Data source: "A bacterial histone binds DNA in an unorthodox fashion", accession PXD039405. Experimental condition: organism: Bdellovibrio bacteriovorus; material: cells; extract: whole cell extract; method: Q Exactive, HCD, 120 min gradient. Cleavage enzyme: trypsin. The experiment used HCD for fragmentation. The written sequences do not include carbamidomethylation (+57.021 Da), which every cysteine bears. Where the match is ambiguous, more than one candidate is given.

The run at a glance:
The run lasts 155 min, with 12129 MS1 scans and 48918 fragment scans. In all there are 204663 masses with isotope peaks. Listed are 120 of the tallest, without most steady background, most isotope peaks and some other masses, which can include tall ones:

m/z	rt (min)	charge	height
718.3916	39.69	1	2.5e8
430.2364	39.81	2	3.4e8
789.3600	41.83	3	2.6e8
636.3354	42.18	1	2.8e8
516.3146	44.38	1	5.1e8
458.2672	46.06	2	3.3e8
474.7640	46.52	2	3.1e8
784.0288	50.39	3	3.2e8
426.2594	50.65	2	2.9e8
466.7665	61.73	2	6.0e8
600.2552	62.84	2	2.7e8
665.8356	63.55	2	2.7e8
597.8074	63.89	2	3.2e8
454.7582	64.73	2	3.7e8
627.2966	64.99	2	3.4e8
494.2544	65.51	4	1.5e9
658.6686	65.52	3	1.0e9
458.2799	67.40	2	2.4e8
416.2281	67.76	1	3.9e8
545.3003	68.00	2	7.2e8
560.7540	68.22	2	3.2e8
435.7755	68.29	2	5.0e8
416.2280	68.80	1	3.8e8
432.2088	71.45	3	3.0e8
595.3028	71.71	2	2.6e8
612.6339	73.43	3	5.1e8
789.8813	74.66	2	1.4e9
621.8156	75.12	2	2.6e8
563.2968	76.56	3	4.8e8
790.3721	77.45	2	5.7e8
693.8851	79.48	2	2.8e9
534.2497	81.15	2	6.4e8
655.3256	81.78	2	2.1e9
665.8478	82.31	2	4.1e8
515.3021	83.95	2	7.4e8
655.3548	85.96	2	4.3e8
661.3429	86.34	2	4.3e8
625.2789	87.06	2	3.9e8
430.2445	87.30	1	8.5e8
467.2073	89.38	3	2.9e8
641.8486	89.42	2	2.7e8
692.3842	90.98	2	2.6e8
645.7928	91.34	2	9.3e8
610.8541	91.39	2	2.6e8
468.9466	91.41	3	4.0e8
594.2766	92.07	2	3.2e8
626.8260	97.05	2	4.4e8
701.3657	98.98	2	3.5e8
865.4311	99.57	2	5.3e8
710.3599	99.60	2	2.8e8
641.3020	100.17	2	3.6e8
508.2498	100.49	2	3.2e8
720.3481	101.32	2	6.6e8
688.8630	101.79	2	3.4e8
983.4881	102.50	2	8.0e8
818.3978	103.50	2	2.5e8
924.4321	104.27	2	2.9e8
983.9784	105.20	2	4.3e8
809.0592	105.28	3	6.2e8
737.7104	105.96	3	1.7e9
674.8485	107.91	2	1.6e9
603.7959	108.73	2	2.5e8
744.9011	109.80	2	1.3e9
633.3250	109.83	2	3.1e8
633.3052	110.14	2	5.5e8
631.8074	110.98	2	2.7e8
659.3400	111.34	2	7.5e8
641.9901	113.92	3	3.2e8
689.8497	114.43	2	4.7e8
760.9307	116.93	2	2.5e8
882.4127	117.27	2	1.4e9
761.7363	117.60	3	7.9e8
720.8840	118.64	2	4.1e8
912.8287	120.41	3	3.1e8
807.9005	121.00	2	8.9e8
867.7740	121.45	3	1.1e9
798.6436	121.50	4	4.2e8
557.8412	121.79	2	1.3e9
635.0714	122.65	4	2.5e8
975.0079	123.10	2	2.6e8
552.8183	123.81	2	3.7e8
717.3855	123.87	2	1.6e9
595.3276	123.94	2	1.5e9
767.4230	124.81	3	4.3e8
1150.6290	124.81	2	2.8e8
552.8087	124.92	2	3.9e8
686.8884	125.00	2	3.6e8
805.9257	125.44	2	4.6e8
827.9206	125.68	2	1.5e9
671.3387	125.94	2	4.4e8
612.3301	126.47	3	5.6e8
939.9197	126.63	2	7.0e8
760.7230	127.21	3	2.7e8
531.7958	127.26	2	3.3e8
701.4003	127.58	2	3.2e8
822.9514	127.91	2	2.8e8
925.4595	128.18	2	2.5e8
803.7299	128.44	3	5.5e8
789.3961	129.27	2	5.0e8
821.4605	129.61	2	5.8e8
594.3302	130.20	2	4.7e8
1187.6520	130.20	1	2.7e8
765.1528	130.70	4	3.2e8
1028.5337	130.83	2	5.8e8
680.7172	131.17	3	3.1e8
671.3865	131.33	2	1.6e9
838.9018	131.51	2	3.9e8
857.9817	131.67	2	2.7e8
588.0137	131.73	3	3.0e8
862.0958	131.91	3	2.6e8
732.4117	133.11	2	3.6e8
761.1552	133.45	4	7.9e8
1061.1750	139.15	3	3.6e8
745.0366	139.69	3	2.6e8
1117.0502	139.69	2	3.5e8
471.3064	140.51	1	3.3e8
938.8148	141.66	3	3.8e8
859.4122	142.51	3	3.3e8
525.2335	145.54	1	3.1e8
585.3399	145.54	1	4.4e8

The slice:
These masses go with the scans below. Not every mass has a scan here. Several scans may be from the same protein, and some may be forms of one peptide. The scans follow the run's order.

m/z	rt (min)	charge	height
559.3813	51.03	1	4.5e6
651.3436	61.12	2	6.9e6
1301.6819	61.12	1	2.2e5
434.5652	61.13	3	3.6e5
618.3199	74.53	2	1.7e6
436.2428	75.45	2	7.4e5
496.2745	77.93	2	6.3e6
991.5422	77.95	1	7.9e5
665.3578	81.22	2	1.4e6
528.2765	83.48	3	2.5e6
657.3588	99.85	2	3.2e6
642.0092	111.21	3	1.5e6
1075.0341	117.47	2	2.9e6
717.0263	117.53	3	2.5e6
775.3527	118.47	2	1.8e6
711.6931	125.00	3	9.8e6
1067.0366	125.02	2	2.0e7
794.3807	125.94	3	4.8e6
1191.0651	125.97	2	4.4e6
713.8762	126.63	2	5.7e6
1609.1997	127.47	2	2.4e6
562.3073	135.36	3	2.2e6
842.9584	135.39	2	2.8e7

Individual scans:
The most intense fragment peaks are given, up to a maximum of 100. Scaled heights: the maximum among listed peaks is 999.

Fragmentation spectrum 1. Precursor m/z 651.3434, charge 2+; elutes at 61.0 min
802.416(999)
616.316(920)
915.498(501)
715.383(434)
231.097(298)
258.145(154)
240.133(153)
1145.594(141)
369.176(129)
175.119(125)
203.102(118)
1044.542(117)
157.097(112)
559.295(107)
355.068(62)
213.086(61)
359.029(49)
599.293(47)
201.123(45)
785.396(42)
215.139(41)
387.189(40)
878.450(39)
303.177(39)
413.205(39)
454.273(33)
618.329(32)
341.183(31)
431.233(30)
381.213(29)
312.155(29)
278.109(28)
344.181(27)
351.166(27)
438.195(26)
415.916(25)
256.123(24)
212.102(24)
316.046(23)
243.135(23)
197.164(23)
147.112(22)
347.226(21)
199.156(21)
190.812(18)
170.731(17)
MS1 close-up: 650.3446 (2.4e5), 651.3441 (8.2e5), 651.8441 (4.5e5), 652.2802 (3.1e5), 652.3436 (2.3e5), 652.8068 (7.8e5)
Proposed peptide: GVTELSVGQQQR, 0.99
Source protein: ABC-type antimicrobial peptide transporter, ATPase component (Bd1111, Q6MNW9)
Interpreted peaks: y1 at 175.119, y2 at 303.177, y3 at 431.233, y4 at 559.295, y5 at 616.316, y6 at 715.383, y7 at 802.416, y8 at 915.498, y9 at 1044.542, y10 at 1145.594, b2 at 157.097, b3 at 258.145, b4 at 387.189, y5-NH3 at 599.293, y7-NH3 at 785.396, b3-H2O at 240.133, b4-H2O at 369.176, internal-VT at 201.123, internal-TE-CO at 203.102, internal-TE-H2O at 213.086, internal-EL-CO at 215.139, internal-TE at 231.097, internal-EL at 243.135, internal-TEL at 344.181

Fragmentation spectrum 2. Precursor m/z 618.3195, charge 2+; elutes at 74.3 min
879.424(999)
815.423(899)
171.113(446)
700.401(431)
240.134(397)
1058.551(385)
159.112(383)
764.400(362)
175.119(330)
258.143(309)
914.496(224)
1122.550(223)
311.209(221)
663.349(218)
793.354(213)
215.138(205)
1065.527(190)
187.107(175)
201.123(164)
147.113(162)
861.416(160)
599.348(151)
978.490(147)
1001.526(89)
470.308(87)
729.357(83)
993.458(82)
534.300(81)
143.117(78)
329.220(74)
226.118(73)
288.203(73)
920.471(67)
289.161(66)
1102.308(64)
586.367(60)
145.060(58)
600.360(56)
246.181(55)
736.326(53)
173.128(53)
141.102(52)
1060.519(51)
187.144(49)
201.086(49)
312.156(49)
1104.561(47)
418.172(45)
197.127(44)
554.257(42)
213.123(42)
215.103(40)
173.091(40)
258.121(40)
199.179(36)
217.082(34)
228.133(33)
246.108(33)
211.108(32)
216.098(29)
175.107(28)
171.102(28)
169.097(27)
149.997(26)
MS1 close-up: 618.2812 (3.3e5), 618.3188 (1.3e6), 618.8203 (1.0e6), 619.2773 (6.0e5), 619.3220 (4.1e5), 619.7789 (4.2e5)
Proposed peptide: LGSVDTEM(ox)VIR, 0.99
Source protein: ABC-type antimicrobial peptide transporter, ATPase component (Bd1111, Q6MNW9)
Interpreted peaks: y1 at 175.119, y2 at 288.203, y4 at 534.300, y5 at 663.349, y6 at 764.400, y7 at 879.424, y8 at 978.490, y9 at 1065.527, y10 at 1122.550, b2 at 171.113, b3 at 258.143, y4-CH4SO at 470.308, y5-CH4SO at 599.348, y6-CH4SO at 700.401, y7-CH4SO at 815.423, y7-H2O at 861.416, y8-CH4SO at 914.496, y9-CH4SO at 1001.526, y10-CH4SO at 1058.551, b3-H2O at 240.134, a2 at 143.117, internal-GS at 145.060, internal-SV-CO at 159.112, internal-SV-H2O at 169.097, internal-SV at 187.107, internal-VD at 215.103, internal-DT at 217.082

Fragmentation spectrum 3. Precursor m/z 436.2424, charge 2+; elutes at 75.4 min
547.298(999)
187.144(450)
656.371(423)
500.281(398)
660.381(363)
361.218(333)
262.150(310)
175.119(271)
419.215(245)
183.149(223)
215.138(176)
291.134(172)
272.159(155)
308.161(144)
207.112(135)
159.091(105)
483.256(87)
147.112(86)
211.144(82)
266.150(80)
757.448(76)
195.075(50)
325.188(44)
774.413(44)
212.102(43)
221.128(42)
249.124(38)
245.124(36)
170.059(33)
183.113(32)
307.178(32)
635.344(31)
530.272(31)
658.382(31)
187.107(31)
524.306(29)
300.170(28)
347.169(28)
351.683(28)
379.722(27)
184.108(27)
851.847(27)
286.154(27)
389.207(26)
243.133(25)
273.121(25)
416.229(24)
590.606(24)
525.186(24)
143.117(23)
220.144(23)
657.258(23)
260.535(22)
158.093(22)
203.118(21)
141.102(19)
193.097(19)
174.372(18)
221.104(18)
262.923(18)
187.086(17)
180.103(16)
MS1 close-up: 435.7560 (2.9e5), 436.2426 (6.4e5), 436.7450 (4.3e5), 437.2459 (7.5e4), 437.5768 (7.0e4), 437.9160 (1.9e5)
Proposed peptide: NPLWVSR, 0.99
Source protein: Secreted protein (Bd3572, Q6MHH2)
Interpreted peaks: y1 at 175.119, y2 at 262.150, y3 at 361.218, y4 at 547.298, y5 at 660.381, b2 at 212.102, b3 at 325.188, y1-NH3 at 158.093, y2-NH3 at 245.124, y4-NH3 at 530.272, b2-NH3 at 195.075, b3-H2O at 307.178, b3-NH3 at 308.161, a2 at 184.108, internal-PL-CO at 183.149, internal-VS at 187.107, internal-PL at 211.144, internal-WV at 286.154, internal-LW at 300.170, immonium W at 159.091

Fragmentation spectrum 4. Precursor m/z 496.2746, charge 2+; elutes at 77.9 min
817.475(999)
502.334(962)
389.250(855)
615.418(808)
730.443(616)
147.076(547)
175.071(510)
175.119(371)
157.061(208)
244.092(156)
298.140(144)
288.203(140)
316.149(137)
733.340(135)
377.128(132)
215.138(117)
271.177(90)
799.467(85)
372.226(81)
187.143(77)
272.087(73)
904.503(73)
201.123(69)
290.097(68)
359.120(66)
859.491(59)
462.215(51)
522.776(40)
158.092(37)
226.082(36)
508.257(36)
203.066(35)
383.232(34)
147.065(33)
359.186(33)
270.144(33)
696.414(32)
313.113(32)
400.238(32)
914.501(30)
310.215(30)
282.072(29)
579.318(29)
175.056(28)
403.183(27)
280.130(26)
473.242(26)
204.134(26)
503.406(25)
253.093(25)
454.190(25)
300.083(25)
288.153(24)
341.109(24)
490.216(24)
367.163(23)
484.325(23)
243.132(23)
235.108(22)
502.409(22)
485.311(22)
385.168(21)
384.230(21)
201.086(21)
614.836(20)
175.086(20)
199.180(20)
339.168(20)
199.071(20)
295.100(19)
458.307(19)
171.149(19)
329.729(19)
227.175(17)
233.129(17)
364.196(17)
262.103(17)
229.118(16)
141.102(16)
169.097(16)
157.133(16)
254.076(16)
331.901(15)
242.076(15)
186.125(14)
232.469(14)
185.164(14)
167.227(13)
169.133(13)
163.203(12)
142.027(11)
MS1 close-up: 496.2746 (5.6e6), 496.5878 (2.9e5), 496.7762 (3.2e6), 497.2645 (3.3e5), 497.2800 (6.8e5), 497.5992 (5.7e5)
Proposed peptide: SSSDLITIR, 0.99
Source protein: ABC-type antimicrobial peptide transporter, ATPase component (Bd1111, Q6MNW9)
Interpreted peaks: y1 at 175.119, y2 at 288.203, y3 at 389.250, y4 at 502.334, y5 at 615.418, y6 at 730.443, y7 at 817.475, y8 at 904.503, b2 at 175.071, b3 at 262.103, b4 at 377.128, b5 at 490.216, y1-NH3 at 158.092, y2-NH3 at 271.177, y3-NH3 at 372.226, y4-H2O at 484.325, y4-NH3 at 485.311, y7-H2O at 799.467, y7-H2O^2+ at 400.238, b2-H2O at 157.061, b3-H2O at 244.092, b4-H2O at 359.120, a2 at 147.076, internal-IT-CO at 187.143, internal-LI-CO at 199.180, internal-DL-CO at 201.123, internal-SD at 203.066, internal-IT at 215.138, internal-LI at 227.175, internal-DL at 229.118, internal-SSD-H2O at 272.087, internal-SSD at 290.097, internal-SDL-H2O at 298.140, internal-SDL at 316.149, internal-SSDL at 403.183

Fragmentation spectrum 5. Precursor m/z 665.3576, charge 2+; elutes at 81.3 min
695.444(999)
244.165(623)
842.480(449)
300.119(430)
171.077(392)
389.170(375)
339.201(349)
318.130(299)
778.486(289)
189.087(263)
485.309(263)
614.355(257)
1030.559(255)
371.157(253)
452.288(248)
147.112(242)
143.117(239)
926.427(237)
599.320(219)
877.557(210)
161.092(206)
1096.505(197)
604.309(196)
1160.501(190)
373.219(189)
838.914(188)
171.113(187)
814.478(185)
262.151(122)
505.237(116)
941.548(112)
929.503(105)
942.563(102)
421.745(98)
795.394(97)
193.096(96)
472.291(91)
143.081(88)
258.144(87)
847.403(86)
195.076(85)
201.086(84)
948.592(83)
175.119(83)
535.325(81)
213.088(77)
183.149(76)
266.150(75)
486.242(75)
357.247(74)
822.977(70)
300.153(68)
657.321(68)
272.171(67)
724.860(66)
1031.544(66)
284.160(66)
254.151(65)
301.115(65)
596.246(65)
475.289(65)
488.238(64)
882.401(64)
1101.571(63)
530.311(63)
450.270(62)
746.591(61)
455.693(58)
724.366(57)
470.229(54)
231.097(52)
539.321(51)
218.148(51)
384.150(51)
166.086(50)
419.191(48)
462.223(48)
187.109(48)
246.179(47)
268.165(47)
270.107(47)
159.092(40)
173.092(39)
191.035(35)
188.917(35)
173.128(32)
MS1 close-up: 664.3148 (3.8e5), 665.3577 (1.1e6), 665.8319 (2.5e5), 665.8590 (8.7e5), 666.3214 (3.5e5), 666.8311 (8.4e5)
Proposed peptide: STEAVM(ox)PIGALPK, 0.99
Source protein: Secreted protein (Bd3572, Q6MHH2)
Interpreted peaks: y1 at 147.112, y2 at 244.165, y3 at 357.247, y5 at 485.309, y7 at 695.444, y8 at 842.480, y8^2+ at 421.745, y9 at 941.548, b2 at 189.087, b3 at 318.130, b4 at 389.170, b5 at 488.238, y8-CH4SO at 778.486, y10-CH4SO at 948.592, b2-H2O at 171.077, b3-H2O at 300.119, b4-H2O at 371.157, b5-H2O at 470.229, a2 at 161.092, internal-AV-CO at 143.117, internal-AV at 171.113, internal-EA-CO at 173.092, internal-EA at 201.086, internal-TE-H2O at 213.088, internal-TE at 231.097, internal-PIG at 268.165, internal-EAV at 300.153, internal-PIGA at 339.201, internal-PIGAL at 452.288

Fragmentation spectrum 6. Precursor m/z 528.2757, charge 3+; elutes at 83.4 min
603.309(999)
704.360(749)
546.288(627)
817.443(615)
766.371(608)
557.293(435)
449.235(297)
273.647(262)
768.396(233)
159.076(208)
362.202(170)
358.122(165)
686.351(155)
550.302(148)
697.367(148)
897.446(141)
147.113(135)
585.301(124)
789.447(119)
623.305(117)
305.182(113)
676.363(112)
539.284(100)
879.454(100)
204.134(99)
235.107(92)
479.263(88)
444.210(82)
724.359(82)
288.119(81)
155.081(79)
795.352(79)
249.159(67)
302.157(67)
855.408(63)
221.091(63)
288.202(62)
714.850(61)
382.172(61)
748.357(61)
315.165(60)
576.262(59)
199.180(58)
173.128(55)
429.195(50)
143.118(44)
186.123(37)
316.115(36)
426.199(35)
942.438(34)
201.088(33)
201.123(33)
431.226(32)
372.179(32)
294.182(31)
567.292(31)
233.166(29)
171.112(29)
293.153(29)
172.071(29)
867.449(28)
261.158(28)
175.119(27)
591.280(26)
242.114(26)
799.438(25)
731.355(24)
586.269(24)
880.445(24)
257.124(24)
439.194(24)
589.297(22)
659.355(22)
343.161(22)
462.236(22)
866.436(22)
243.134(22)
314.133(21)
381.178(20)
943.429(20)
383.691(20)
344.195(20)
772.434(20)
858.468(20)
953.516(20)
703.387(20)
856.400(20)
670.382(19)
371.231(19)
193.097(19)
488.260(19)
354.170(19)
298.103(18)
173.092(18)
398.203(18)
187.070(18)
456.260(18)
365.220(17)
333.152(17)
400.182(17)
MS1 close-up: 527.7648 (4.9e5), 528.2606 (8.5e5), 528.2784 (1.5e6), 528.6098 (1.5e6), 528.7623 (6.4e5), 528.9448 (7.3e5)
Proposed peptide: KGEELFLYGPSGTGK, 0.99
Source protein: ABC-type antimicrobial peptide transporter, ATPase component (Bd1111, Q6MNW9)
Interpreted peaks: y1 at 147.113, y2 at 204.134, y3 at 305.182, y4 at 362.202, y5 at 449.235, y6 at 546.288, y6^2+ at 273.647, y7 at 603.309, y7^2+ at 302.157, y8 at 766.371, y8^2+ at 383.691, y9 at 879.454, b2 at 186.123, b3 at 315.165, b4 at 444.210, b5 at 557.293, b6 at 704.360, b7 at 817.443, y4-H2O at 344.195, y4-NH3^2+ at 173.092, y5-H2O at 431.226, y7-H2O at 585.301, y7-H2O^2+ at 293.153, y8-H2O at 748.357, b4-H2O at 426.199, b5-H2O at 539.284, b6-H2O at 686.351, b7-H2O at 799.438, a6 at 676.363, a7 at 789.447, internal-GP at 155.081, internal-GT at 159.076, internal-GE at 187.070, internal-YG-CO at 193.097, internal-YG at 221.091, internal-LF-CO at 233.166, internal-GPS at 242.114, internal-EL at 243.134, internal-LF at 261.158, internal-GEE-H2O at 298.103, internal-GEE at 316.115, internal-PSGT at 343.161, internal-PSGTG at 400.182, internal-GEEL at 429.195

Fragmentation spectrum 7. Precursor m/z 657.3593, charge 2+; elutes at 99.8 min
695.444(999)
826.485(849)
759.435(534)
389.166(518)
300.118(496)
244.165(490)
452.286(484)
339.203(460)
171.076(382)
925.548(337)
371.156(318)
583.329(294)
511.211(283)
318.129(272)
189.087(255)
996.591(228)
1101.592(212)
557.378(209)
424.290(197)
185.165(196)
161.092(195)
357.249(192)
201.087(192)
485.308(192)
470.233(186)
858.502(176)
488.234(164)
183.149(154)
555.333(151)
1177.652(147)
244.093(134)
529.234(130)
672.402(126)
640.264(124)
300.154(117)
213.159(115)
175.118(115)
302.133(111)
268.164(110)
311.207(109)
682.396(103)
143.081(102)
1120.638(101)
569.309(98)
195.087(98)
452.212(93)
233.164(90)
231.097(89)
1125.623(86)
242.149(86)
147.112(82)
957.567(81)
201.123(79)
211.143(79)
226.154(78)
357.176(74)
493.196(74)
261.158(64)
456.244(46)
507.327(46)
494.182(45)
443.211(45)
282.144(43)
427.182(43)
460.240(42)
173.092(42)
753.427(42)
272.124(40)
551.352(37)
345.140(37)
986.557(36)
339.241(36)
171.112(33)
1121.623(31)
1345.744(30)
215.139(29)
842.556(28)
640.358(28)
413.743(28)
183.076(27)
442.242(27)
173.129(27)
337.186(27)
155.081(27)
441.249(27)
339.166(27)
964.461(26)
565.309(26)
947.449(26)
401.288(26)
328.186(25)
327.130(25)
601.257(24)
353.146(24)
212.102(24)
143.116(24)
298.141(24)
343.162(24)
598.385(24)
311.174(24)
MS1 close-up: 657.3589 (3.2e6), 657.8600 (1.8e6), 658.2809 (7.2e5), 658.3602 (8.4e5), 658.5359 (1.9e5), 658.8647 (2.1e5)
Relative to scan 5, this peptide measures about 16.00 Da lighter. The peaks in common include scan 5's b3, b4, b5, y1, y2, y3, y5 and y7. Moved by the same mass, divided by the ion's charge: scan 5's y8 to 826.485, y8^2+ to 413.743, y9 to 925.548.
Proposed peptide: STEAVMPIGALPK, 0.99
Source protein: Secreted protein (Bd3572, Q6MHH2)
Interpreted peaks: y1 at 147.112, y2 at 244.165, y3 at 357.249, y5 at 485.308, y7 at 695.444, y8 at 826.485, y8^2+ at 413.743, y9 at 925.548, y10 at 996.591, y11 at 1125.623, b2 at 189.087, b3 at 318.129, b4 at 389.166, b5 at 488.234, y2-H2O at 226.154, y3-H2O at 339.241, b2-H2O at 171.076, b3-H2O at 300.118, b4-H2O at 371.156, a2 at 161.092, a5 at 460.240, internal-AV-CO at 143.116, internal-AV at 171.112, internal-EA-CO at 173.092, internal-EA-H2O at 183.076, internal-PI-CO at 183.149, internal-EA at 201.087, internal-PI at 211.143, internal-TE at 231.097, internal-IGA at 242.149, internal-PIG at 268.164, internal-EAV-H2O at 282.144, internal-EAV at 300.154, internal-TEA at 302.133, internal-PIGA at 339.203, internal-PIGAL at 452.286

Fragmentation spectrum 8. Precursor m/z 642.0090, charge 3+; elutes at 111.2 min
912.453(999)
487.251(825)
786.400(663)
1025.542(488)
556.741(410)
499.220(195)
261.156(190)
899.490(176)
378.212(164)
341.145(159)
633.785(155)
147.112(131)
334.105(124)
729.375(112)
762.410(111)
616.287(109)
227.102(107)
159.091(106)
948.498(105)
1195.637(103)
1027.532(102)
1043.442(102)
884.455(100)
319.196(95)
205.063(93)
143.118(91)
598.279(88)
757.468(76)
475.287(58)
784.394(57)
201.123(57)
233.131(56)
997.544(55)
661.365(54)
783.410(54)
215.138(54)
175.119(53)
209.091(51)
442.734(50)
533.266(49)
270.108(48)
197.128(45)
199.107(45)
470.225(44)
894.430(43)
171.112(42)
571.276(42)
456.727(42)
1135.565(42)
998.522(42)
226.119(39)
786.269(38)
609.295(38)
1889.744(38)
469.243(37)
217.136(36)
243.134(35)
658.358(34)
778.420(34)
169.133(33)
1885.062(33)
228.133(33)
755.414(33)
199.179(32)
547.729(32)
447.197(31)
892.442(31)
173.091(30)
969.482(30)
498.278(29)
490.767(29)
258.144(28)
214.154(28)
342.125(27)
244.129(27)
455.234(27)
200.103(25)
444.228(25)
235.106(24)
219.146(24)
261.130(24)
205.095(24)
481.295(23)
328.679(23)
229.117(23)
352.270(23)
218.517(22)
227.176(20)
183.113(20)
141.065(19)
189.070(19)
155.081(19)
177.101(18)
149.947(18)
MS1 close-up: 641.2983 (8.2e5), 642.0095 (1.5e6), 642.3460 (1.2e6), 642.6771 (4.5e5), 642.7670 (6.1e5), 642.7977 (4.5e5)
Proposed peptide: GGNIRDGIELLGLEPENK, 0.99
Source protein: Secreted protein (Bd3572, Q6MHH2)
Interpreted peaks: y1 at 147.112, y2 at 261.156, y4 at 487.251, y4^2+ at 244.129, y5 at 616.287, y6 at 729.375, y7 at 786.400, y8 at 899.490, b5 at 498.278, b8 at 783.410, b9 at 912.453, b9^2+ at 456.727, b10 at 1025.542, b12 at 1195.637, y4-H2O at 469.243, y4-NH3 at 470.225, y5-H2O at 598.279, b9-H2O at 894.430, a8 at 755.414, a9 at 884.455, a10 at 997.544, internal-GI-CO at 143.118, internal-GI at 171.112, internal-EP-CO at 199.107, internal-LL-CO at 199.179, internal-EP-H2O at 209.091, internal-IE-CO at 215.138, internal-EP at 227.102, internal-LL at 227.176, internal-NI at 228.133, internal-IE at 243.134, internal-PEN at 341.145

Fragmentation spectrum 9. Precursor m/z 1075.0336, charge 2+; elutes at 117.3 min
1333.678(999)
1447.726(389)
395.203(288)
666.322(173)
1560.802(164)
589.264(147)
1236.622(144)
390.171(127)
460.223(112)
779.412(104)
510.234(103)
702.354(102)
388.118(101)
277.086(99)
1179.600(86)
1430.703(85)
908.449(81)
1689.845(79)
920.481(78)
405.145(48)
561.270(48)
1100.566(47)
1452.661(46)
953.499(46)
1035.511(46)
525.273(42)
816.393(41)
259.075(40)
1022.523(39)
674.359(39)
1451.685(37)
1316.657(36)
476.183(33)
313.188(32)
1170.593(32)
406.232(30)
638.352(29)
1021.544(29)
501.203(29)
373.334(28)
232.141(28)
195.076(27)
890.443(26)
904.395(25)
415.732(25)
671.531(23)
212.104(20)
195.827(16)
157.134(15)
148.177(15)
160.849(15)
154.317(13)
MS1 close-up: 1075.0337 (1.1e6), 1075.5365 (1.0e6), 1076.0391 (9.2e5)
Proposed peptide: LAQM(ox)EINPGGTLELGVDYGR, 0.99
Source protein: Maltoporin (lamB, P02943, Escherichia coli)
Interpreted peaks: y2 at 232.141, y3 at 395.203, y4 at 510.234, y6 at 666.322, y7 at 779.412, y8 at 908.449, y9 at 1021.544, y11 at 1179.600, y12 at 1236.622, y13 at 1333.678, y14 at 1447.726, y15 at 1560.802, y16 at 1689.845, b3 at 313.188, b4 at 460.223, b5 at 589.264, b6 at 702.354, b7 at 816.393, y8-H2O at 890.443, y13-NH3 at 1316.657, y14-NH3 at 1430.703, b6-CH4SO at 638.352, a2 at 157.134, a5 at 561.270, a6 at 674.359, internal-NP at 212.104, internal-M(ox)E-H2O at 259.075, internal-M(ox)E at 277.086, internal-M(ox)EI at 390.171, internal-QM(ox)E at 405.145, internal-AQM(ox)E at 476.183

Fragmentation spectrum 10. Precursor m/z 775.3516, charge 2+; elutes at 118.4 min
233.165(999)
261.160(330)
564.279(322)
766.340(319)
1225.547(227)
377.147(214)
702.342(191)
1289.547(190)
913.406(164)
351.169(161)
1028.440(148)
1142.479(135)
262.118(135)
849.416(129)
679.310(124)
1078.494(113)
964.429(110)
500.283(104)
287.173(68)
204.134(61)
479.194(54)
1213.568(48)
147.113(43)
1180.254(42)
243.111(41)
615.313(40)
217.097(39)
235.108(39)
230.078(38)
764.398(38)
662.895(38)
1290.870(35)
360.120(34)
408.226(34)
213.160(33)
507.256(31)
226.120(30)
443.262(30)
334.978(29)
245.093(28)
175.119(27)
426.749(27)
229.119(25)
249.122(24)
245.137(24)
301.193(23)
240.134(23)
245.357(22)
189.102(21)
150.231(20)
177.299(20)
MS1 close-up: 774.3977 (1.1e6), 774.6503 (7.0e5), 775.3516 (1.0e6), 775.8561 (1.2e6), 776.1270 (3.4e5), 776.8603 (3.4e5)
Proposed peptide: FIFNDFSDGGVM(ox)GK, 0.99
Source protein: Secreted protein (Bd3572, Q6MHH2)
Interpreted peaks: y1 at 147.113, y2 at 204.134, y3 at 351.169, y5 at 507.256, y6 at 564.279, y7 at 679.310, y8 at 766.340, y9 at 913.406, y10 at 1028.440, y11 at 1142.479, y12 at 1289.547, b2 at 261.160, b3 at 408.226, y3-CH4SO at 287.173, y5-CH4SO at 443.262, y6-CH4SO at 500.283, y7-CH4SO at 615.313, y8-CH4SO at 702.342, y12-CH4SO at 1225.547, a2 at 233.165, internal-FS-H2O at 217.097, internal-ND at 230.078, internal-FS at 235.108, internal-FN at 262.118, internal-FND at 377.147

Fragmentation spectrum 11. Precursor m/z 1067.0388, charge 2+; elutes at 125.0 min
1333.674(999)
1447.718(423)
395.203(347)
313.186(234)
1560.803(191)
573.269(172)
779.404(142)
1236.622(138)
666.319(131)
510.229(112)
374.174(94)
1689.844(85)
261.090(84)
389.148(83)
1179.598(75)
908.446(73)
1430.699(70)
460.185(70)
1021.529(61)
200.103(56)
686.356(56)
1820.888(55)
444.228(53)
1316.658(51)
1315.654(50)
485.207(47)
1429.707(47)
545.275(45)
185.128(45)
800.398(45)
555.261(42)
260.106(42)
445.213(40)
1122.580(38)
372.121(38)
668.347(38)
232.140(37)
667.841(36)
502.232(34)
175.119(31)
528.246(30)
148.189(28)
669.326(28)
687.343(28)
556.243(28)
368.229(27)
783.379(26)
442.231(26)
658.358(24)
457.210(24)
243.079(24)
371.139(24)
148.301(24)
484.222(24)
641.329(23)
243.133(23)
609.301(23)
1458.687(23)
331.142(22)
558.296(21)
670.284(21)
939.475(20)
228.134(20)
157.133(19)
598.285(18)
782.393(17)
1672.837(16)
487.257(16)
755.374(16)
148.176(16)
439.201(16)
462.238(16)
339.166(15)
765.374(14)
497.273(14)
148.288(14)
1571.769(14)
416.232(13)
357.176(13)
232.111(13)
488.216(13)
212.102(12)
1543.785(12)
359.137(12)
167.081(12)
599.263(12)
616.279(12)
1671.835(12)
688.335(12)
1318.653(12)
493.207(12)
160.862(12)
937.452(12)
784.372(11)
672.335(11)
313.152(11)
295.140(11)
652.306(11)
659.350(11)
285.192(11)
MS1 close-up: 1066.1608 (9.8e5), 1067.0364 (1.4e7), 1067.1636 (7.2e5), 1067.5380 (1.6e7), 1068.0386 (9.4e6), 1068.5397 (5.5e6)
Against scan 9, this peptide measures about 15.99 Da lighter. Recurring here: scan 9's y8, y9, y11, y12, y13, y14, y15 and y16. Moved by the same mass: scan 9's b4 to 444.228, b5 to 573.269, b6 to 686.356, b7 to 800.398.
Proposed peptide: LAQMEINPGGTLELGVDYGR, 0.99
Source protein: Maltoporin (lamB, P02943, Escherichia coli)
Interpreted peaks: y1 at 175.119, y2 at 232.140, y3 at 395.203, y4 at 510.229, y5 at 609.301, y6 at 666.319, y7 at 779.404, y8 at 908.446, y9 at 1021.529, y10 at 1122.580, y11 at 1179.598, y12 at 1236.622, y13 at 1333.674, y14 at 1447.718, y15 at 1560.803, y16 at 1689.844, y17 at 1820.888, b2 at 185.128, b3 at 313.186, b4 at 444.228, b5 at 573.269, b6 at 686.356, b7 at 800.398, y4-NH3 at 493.207, y13-H2O at 1315.654, y13-NH3 at 1316.658, y14-H2O at 1429.707, y14-NH3 at 1430.699, y15-NH3 at 1543.785, y16-H2O at 1671.835, b5-H2O at 555.261, b5-NH3 at 556.243, b6-H2O at 668.347, b6-NH3 at 669.326, b7-H2O at 782.393, b9-NH3 at 937.452, a2 at 157.133, a3 at 285.192, a4 at 416.232, a5 at 545.275, a6 at 658.358, internal-AQ at 200.103, internal-NP at 212.102, internal-IN at 228.134, internal-QM-CO at 232.111, internal-ME-H2O at 243.079, internal-EI at 243.133, internal-QM at 260.106, internal-ME at 261.090, internal-PGGT at 313.152, internal-AQM at 331.142, internal-EIN-H2O at 339.166, internal-EIN at 357.176, internal-QME-H2O at 371.139, internal-MEI at 374.174, internal-QME at 389.148, internal-AQME at 460.185, internal-MEIN at 488.216, internal-QMEI at 502.232, y16-H2O M+1 at 1672.837

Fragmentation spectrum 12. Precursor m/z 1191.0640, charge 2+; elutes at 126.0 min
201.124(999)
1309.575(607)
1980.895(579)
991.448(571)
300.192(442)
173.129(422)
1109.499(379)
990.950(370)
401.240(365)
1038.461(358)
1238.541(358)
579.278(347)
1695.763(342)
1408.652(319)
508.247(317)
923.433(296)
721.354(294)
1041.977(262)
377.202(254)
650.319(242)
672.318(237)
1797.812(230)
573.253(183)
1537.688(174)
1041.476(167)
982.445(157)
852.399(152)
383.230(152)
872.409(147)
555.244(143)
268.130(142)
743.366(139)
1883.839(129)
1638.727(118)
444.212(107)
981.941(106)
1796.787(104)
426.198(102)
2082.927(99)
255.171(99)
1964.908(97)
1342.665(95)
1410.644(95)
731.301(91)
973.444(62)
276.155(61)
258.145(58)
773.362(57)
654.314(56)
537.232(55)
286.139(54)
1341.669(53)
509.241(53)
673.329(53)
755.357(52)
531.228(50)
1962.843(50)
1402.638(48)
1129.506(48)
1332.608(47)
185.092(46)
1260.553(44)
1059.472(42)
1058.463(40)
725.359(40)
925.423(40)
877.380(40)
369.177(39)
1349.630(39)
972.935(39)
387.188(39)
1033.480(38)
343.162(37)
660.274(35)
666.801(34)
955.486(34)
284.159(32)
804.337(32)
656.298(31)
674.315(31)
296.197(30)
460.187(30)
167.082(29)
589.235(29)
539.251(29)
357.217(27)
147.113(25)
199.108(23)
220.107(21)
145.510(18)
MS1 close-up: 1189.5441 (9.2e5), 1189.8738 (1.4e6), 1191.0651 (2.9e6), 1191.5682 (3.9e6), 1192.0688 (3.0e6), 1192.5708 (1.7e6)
Proposed peptide: SLVTPSTGTEVAEADAMAAAMTEK, 0.99
Source protein: Secreted protein (Bd3572, Q6MHH2)
Interpreted peaks: y1 at 147.113, y2 at 276.155, y3 at 377.202, y4 at 508.247, y5 at 579.278, y6 at 650.319, y7 at 721.354, y8 at 852.399, y9 at 923.433, y10 at 1038.461, y11 at 1109.499, y12 at 1238.541, y13 at 1309.575, y14 at 1408.652, y15 at 1537.688, y16 at 1638.727, y17 at 1695.763, y18 at 1796.787, y19 at 1883.839, y20 at 1980.895, y20^2+ at 990.950, y21^2+ at 1041.476, b2 at 201.124, b3 at 300.192, b4 at 401.240, y2-H2O at 258.145, y20-H2O^2+ at 981.941, y20-NH3^2+ at 982.445, b4-H2O at 383.230, b10-H2O at 955.486, a2 at 173.129, internal-PS-H2O at 167.082, internal-PS at 185.092, internal-TP at 199.108, internal-TPS-H2O at 268.130, internal-TPS at 286.139, internal-PSTG at 343.162, internal-TPST at 387.188, internal-PSTGT at 444.212, internal-PSTGTE at 573.253, y20^2+ M+1 at 991.448, y21^2+ M+1 at 1041.977

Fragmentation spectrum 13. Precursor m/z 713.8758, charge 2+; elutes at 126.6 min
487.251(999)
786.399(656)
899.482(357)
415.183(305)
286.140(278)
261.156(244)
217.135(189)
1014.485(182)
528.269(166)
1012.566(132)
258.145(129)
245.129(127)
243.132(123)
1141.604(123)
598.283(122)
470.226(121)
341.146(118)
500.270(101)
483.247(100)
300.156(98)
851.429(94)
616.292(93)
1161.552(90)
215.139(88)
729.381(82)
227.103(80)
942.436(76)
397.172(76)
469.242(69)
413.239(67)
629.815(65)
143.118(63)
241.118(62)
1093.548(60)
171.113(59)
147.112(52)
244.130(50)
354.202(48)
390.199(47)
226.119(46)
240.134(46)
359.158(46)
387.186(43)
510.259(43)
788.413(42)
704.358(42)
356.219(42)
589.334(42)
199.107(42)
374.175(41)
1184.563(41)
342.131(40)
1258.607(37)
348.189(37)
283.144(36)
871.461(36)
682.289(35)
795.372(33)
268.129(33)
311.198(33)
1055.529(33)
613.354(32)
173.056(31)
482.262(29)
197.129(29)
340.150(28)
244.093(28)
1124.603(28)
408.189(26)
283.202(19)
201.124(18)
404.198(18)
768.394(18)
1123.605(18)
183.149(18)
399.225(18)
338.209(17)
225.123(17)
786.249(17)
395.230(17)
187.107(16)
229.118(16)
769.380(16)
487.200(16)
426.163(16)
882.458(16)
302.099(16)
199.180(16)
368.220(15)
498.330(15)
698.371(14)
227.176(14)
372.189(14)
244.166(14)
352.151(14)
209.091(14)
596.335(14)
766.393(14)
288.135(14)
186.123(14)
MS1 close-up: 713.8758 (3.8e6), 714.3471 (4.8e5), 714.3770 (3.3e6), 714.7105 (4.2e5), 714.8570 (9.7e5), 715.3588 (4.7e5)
Compared with scan 8, the neutral mass is about 497.27 Da lighter. The peaks in common include scan 8's y1, y2, y4, y5, y6, y7 and y8. Moved by the same mass: scan 8's b8 to 286.140 (b3 here), b9 to 415.183 (b4 here), b10 to 528.269 (b5 here), b12 to 698.371 (b7 here).
Proposed peptide: DGIELLGLEPENK, 0.99
Source protein: Secreted protein (Bd3572, Q6MHH2)
Interpreted peaks: y1 at 147.112, y2 at 261.156, y3 at 390.199, y4 at 487.251, y5 at 616.292, y6 at 729.381, y7 at 786.399, y8 at 899.482, y9 at 1012.566, y10 at 1141.604, b2 at 173.056, b3 at 286.140, b4 at 415.183, b5 at 528.269, b7 at 698.371, y2-NH3 at 244.130, y3-H2O at 372.189, y4-H2O at 469.242, y4-NH3 at 470.226, y5-H2O at 598.283, y7-H2O at 768.394, y8-NH3 at 882.458, y10-H2O at 1123.605, b3-H2O at 268.129, b4-H2O at 397.172, b5-H2O at 510.259, a3 at 258.145, a4 at 387.186, a5 at 500.270, internal-GI-CO at 143.118, internal-GI at 171.113, internal-EP-CO at 199.107, internal-LL-CO at 199.180, internal-EP-H2O at 209.091, internal-IE-CO at 215.139, internal-IE-H2O at 225.123, internal-EP at 227.103, internal-LL at 227.176, internal-IE at 243.132, internal-EN at 244.093, internal-GIE at 300.156, internal-IEL-H2O at 338.209, internal-PEN at 341.146, internal-IEL at 356.219, internal-GIEL at 413.239
Probably co-isolated: MLEIFLYDCPK (2+, m/z 714.85): y2 at 244.166, b2 at 245.129, b3 at 374.175, y3 at 404.198, y5 at 682.289, y6 at 795.372, y7 at 942.436, y8 at 1055.529, y9 at 1184.563

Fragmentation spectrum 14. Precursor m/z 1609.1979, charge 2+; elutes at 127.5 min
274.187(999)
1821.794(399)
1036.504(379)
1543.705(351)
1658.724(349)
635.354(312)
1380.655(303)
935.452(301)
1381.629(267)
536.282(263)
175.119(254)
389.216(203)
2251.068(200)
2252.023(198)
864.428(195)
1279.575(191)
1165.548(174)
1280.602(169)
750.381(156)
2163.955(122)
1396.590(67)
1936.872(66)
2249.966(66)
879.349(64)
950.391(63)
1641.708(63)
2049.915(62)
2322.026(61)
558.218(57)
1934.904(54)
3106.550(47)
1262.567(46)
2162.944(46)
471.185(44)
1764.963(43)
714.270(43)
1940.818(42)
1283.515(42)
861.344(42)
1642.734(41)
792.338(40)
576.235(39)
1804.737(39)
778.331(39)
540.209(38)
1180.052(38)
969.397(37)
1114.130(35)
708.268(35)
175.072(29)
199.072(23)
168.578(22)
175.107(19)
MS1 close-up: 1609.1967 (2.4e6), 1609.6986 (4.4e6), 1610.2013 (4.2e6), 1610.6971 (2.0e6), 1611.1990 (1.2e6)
Proposed peptide: SSEAGGSSSFASNNIYDYTNETANDVFDVR, 0.99
Source protein: Maltoporin (lamB, P02943, Escherichia coli)
Interpreted peaks: y1 at 175.119, y2 at 274.187, y3 at 389.216, y4 at 536.282, y5 at 635.354, y6 at 750.381, y7 at 864.428, y8 at 935.452, y9 at 1036.504, y10 at 1165.548, y11 at 1279.575, y12 at 1380.655, y13 at 1543.705, y14 at 1658.724, y15 at 1821.794, y16 at 1934.904, y18 at 2162.944, y19 at 2249.966, b2 at 175.072, b7 at 576.235, b14 at 1283.515, b15 at 1396.590, y11-NH3 at 1262.567, y14-NH3 at 1641.708, y15-NH3 at 1804.737, b6-H2O at 471.185, b7-H2O at 558.218, b10-H2O at 879.349, b11-H2O at 950.391

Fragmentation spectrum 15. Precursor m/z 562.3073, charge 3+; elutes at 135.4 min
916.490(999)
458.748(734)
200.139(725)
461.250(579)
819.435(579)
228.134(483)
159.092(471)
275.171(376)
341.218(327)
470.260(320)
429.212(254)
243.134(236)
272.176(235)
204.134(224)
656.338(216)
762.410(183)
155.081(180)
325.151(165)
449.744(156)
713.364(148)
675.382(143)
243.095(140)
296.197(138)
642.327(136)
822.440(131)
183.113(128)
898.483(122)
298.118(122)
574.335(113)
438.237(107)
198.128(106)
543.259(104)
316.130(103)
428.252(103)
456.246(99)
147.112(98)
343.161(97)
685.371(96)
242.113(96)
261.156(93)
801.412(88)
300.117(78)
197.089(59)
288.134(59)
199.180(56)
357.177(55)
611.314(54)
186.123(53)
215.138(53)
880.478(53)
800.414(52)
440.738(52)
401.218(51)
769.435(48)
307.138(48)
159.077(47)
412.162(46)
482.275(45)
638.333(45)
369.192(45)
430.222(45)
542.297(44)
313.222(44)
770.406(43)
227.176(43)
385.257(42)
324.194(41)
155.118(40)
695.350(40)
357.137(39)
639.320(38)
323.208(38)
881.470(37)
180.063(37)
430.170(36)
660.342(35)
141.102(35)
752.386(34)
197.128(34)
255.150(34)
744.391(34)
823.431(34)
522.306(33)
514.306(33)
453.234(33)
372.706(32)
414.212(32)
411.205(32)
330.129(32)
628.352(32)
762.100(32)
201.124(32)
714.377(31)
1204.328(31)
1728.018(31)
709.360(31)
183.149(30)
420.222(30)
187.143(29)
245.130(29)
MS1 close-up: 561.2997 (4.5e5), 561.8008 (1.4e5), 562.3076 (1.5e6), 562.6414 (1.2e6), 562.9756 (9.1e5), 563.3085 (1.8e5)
Proposed peptide: NLIEWLPGSTIWAGK, 0.99
Source protein: Maltoporin (lamB, P02943, Escherichia coli)
Interpreted peaks: y1 at 147.112, y2 at 204.134, y3 at 275.171, y4 at 461.250, y5 at 574.335, y6 at 675.382, y7 at 762.410, y8 at 819.435, y9 at 916.490, y9^2+ at 458.748, b2 at 228.134, b3 at 341.218, b4 at 470.260, b5 at 656.338, y2-H2O at 186.123, y7-H2O^2+ at 372.706, y8-H2O^2+ at 401.218, y9-H2O at 898.483, y9-H2O^2+ at 449.744, b3-H2O at 323.208, b3-NH3 at 324.194, b4-NH3 at 453.234, b5-H2O at 638.333, a2 at 200.139, a3 at 313.222, internal-PG at 155.081, internal-TI-CO at 187.143, internal-TI-H2O at 197.128, internal-LI-CO at 199.180, internal-TI at 215.138, internal-LI at 227.176, internal-PGS at 242.113, internal-IE at 243.134, internal-EW-CO at 288.134, internal-EW-H2O at 298.118, internal-EW at 316.130, internal-PGST at 343.161, internal-IEW-H2O at 411.205, internal-IEW at 429.212, internal-PGSTI at 456.246, internal-LIEW at 542.297, internal-PGSTIW at 642.327, immonium W at 159.092

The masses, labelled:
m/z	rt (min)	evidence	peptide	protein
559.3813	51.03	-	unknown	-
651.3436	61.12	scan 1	GVTELSVGQQQR	ABC-type antimicrobial peptide transporter, ATPase component (Q6MNW9)
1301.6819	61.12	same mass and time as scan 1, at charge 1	GVTELSVGQQQR	ABC-type antimicrobial peptide transporter, ATPase component (Q6MNW9)
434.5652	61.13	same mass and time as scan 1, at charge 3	GVTELSVGQQQR	ABC-type antimicrobial peptide transporter, ATPase component (Q6MNW9)
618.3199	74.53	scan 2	LGSVDTEM(ox)VIR	ABC-type antimicrobial peptide transporter, ATPase component (Q6MNW9)
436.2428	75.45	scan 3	NPLWVSR	Secreted protein (Q6MHH2)
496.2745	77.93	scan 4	SSSDLITIR	ABC-type antimicrobial peptide transporter, ATPase component (Q6MNW9)
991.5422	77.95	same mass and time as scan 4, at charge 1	SSSDLITIR	ABC-type antimicrobial peptide transporter, ATPase component (Q6MNW9)
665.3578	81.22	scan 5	STEAVM(ox)PIGALPK	Secreted protein (Q6MHH2)
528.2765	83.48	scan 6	KGEELFLYGPSGTGK	ABC-type antimicrobial peptide transporter, ATPase component (Q6MNW9)
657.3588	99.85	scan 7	STEAVMPIGALPK	Secreted protein (Q6MHH2)
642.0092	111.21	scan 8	GGNIRDGIELLGLEPENK	Secreted protein (Q6MHH2)
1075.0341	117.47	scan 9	LAQM(ox)EINPGGTLELGVDYGR	lamB
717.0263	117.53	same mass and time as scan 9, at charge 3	LAQM(ox)EINPGGTLELGVDYGR	lamB
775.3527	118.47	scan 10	FIFNDFSDGGVM(ox)GK	Secreted protein (Q6MHH2)
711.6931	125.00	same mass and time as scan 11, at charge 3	LAQMEINPGGTLELGVDYGR	lamB
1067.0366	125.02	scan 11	LAQMEINPGGTLELGVDYGR	lamB
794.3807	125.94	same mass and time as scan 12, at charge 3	SLVTPSTGTEVAEADAMAAAMTEK	Secreted protein (Q6MHH2)
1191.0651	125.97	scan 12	SLVTPSTGTEVAEADAMAAAMTEK	Secreted protein (Q6MHH2)
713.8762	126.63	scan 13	DGIELLGLEPENK	Secreted protein (Q6MHH2)
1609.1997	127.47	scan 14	SSEAGGSSSFASNNIYDYTNETANDVFDVR	lamB
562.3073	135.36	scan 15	NLIEWLPGSTIWAGK	lamB
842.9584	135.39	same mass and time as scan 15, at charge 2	NLIEWLPGSTIWAGK	lamB

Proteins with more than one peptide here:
- Scans 1, 2, 4 and 6: 4 peptides of ABC-type antimicrobial peptide transporter, ATPase component (Bd1111, Q6MNW9). These scans cover residues 2-10, 33-47, 121-131 and 146-157 of its 229 residues.
- Scans 3, 5, 7, 8, 10, 12 and 13: 6 peptides of Secreted protein (Bd3572, Q6MHH2). These scans cover residues 20-32, 149-172, 227-240, 257-263 and 292-309 of its 381 residues.
- Scans 9, 11, 14 and 15: 3 peptides of Maltoporin (lamB, P02943, Escherichia coli). These scans cover residues 115-129 and 171-220 of its 446 residues.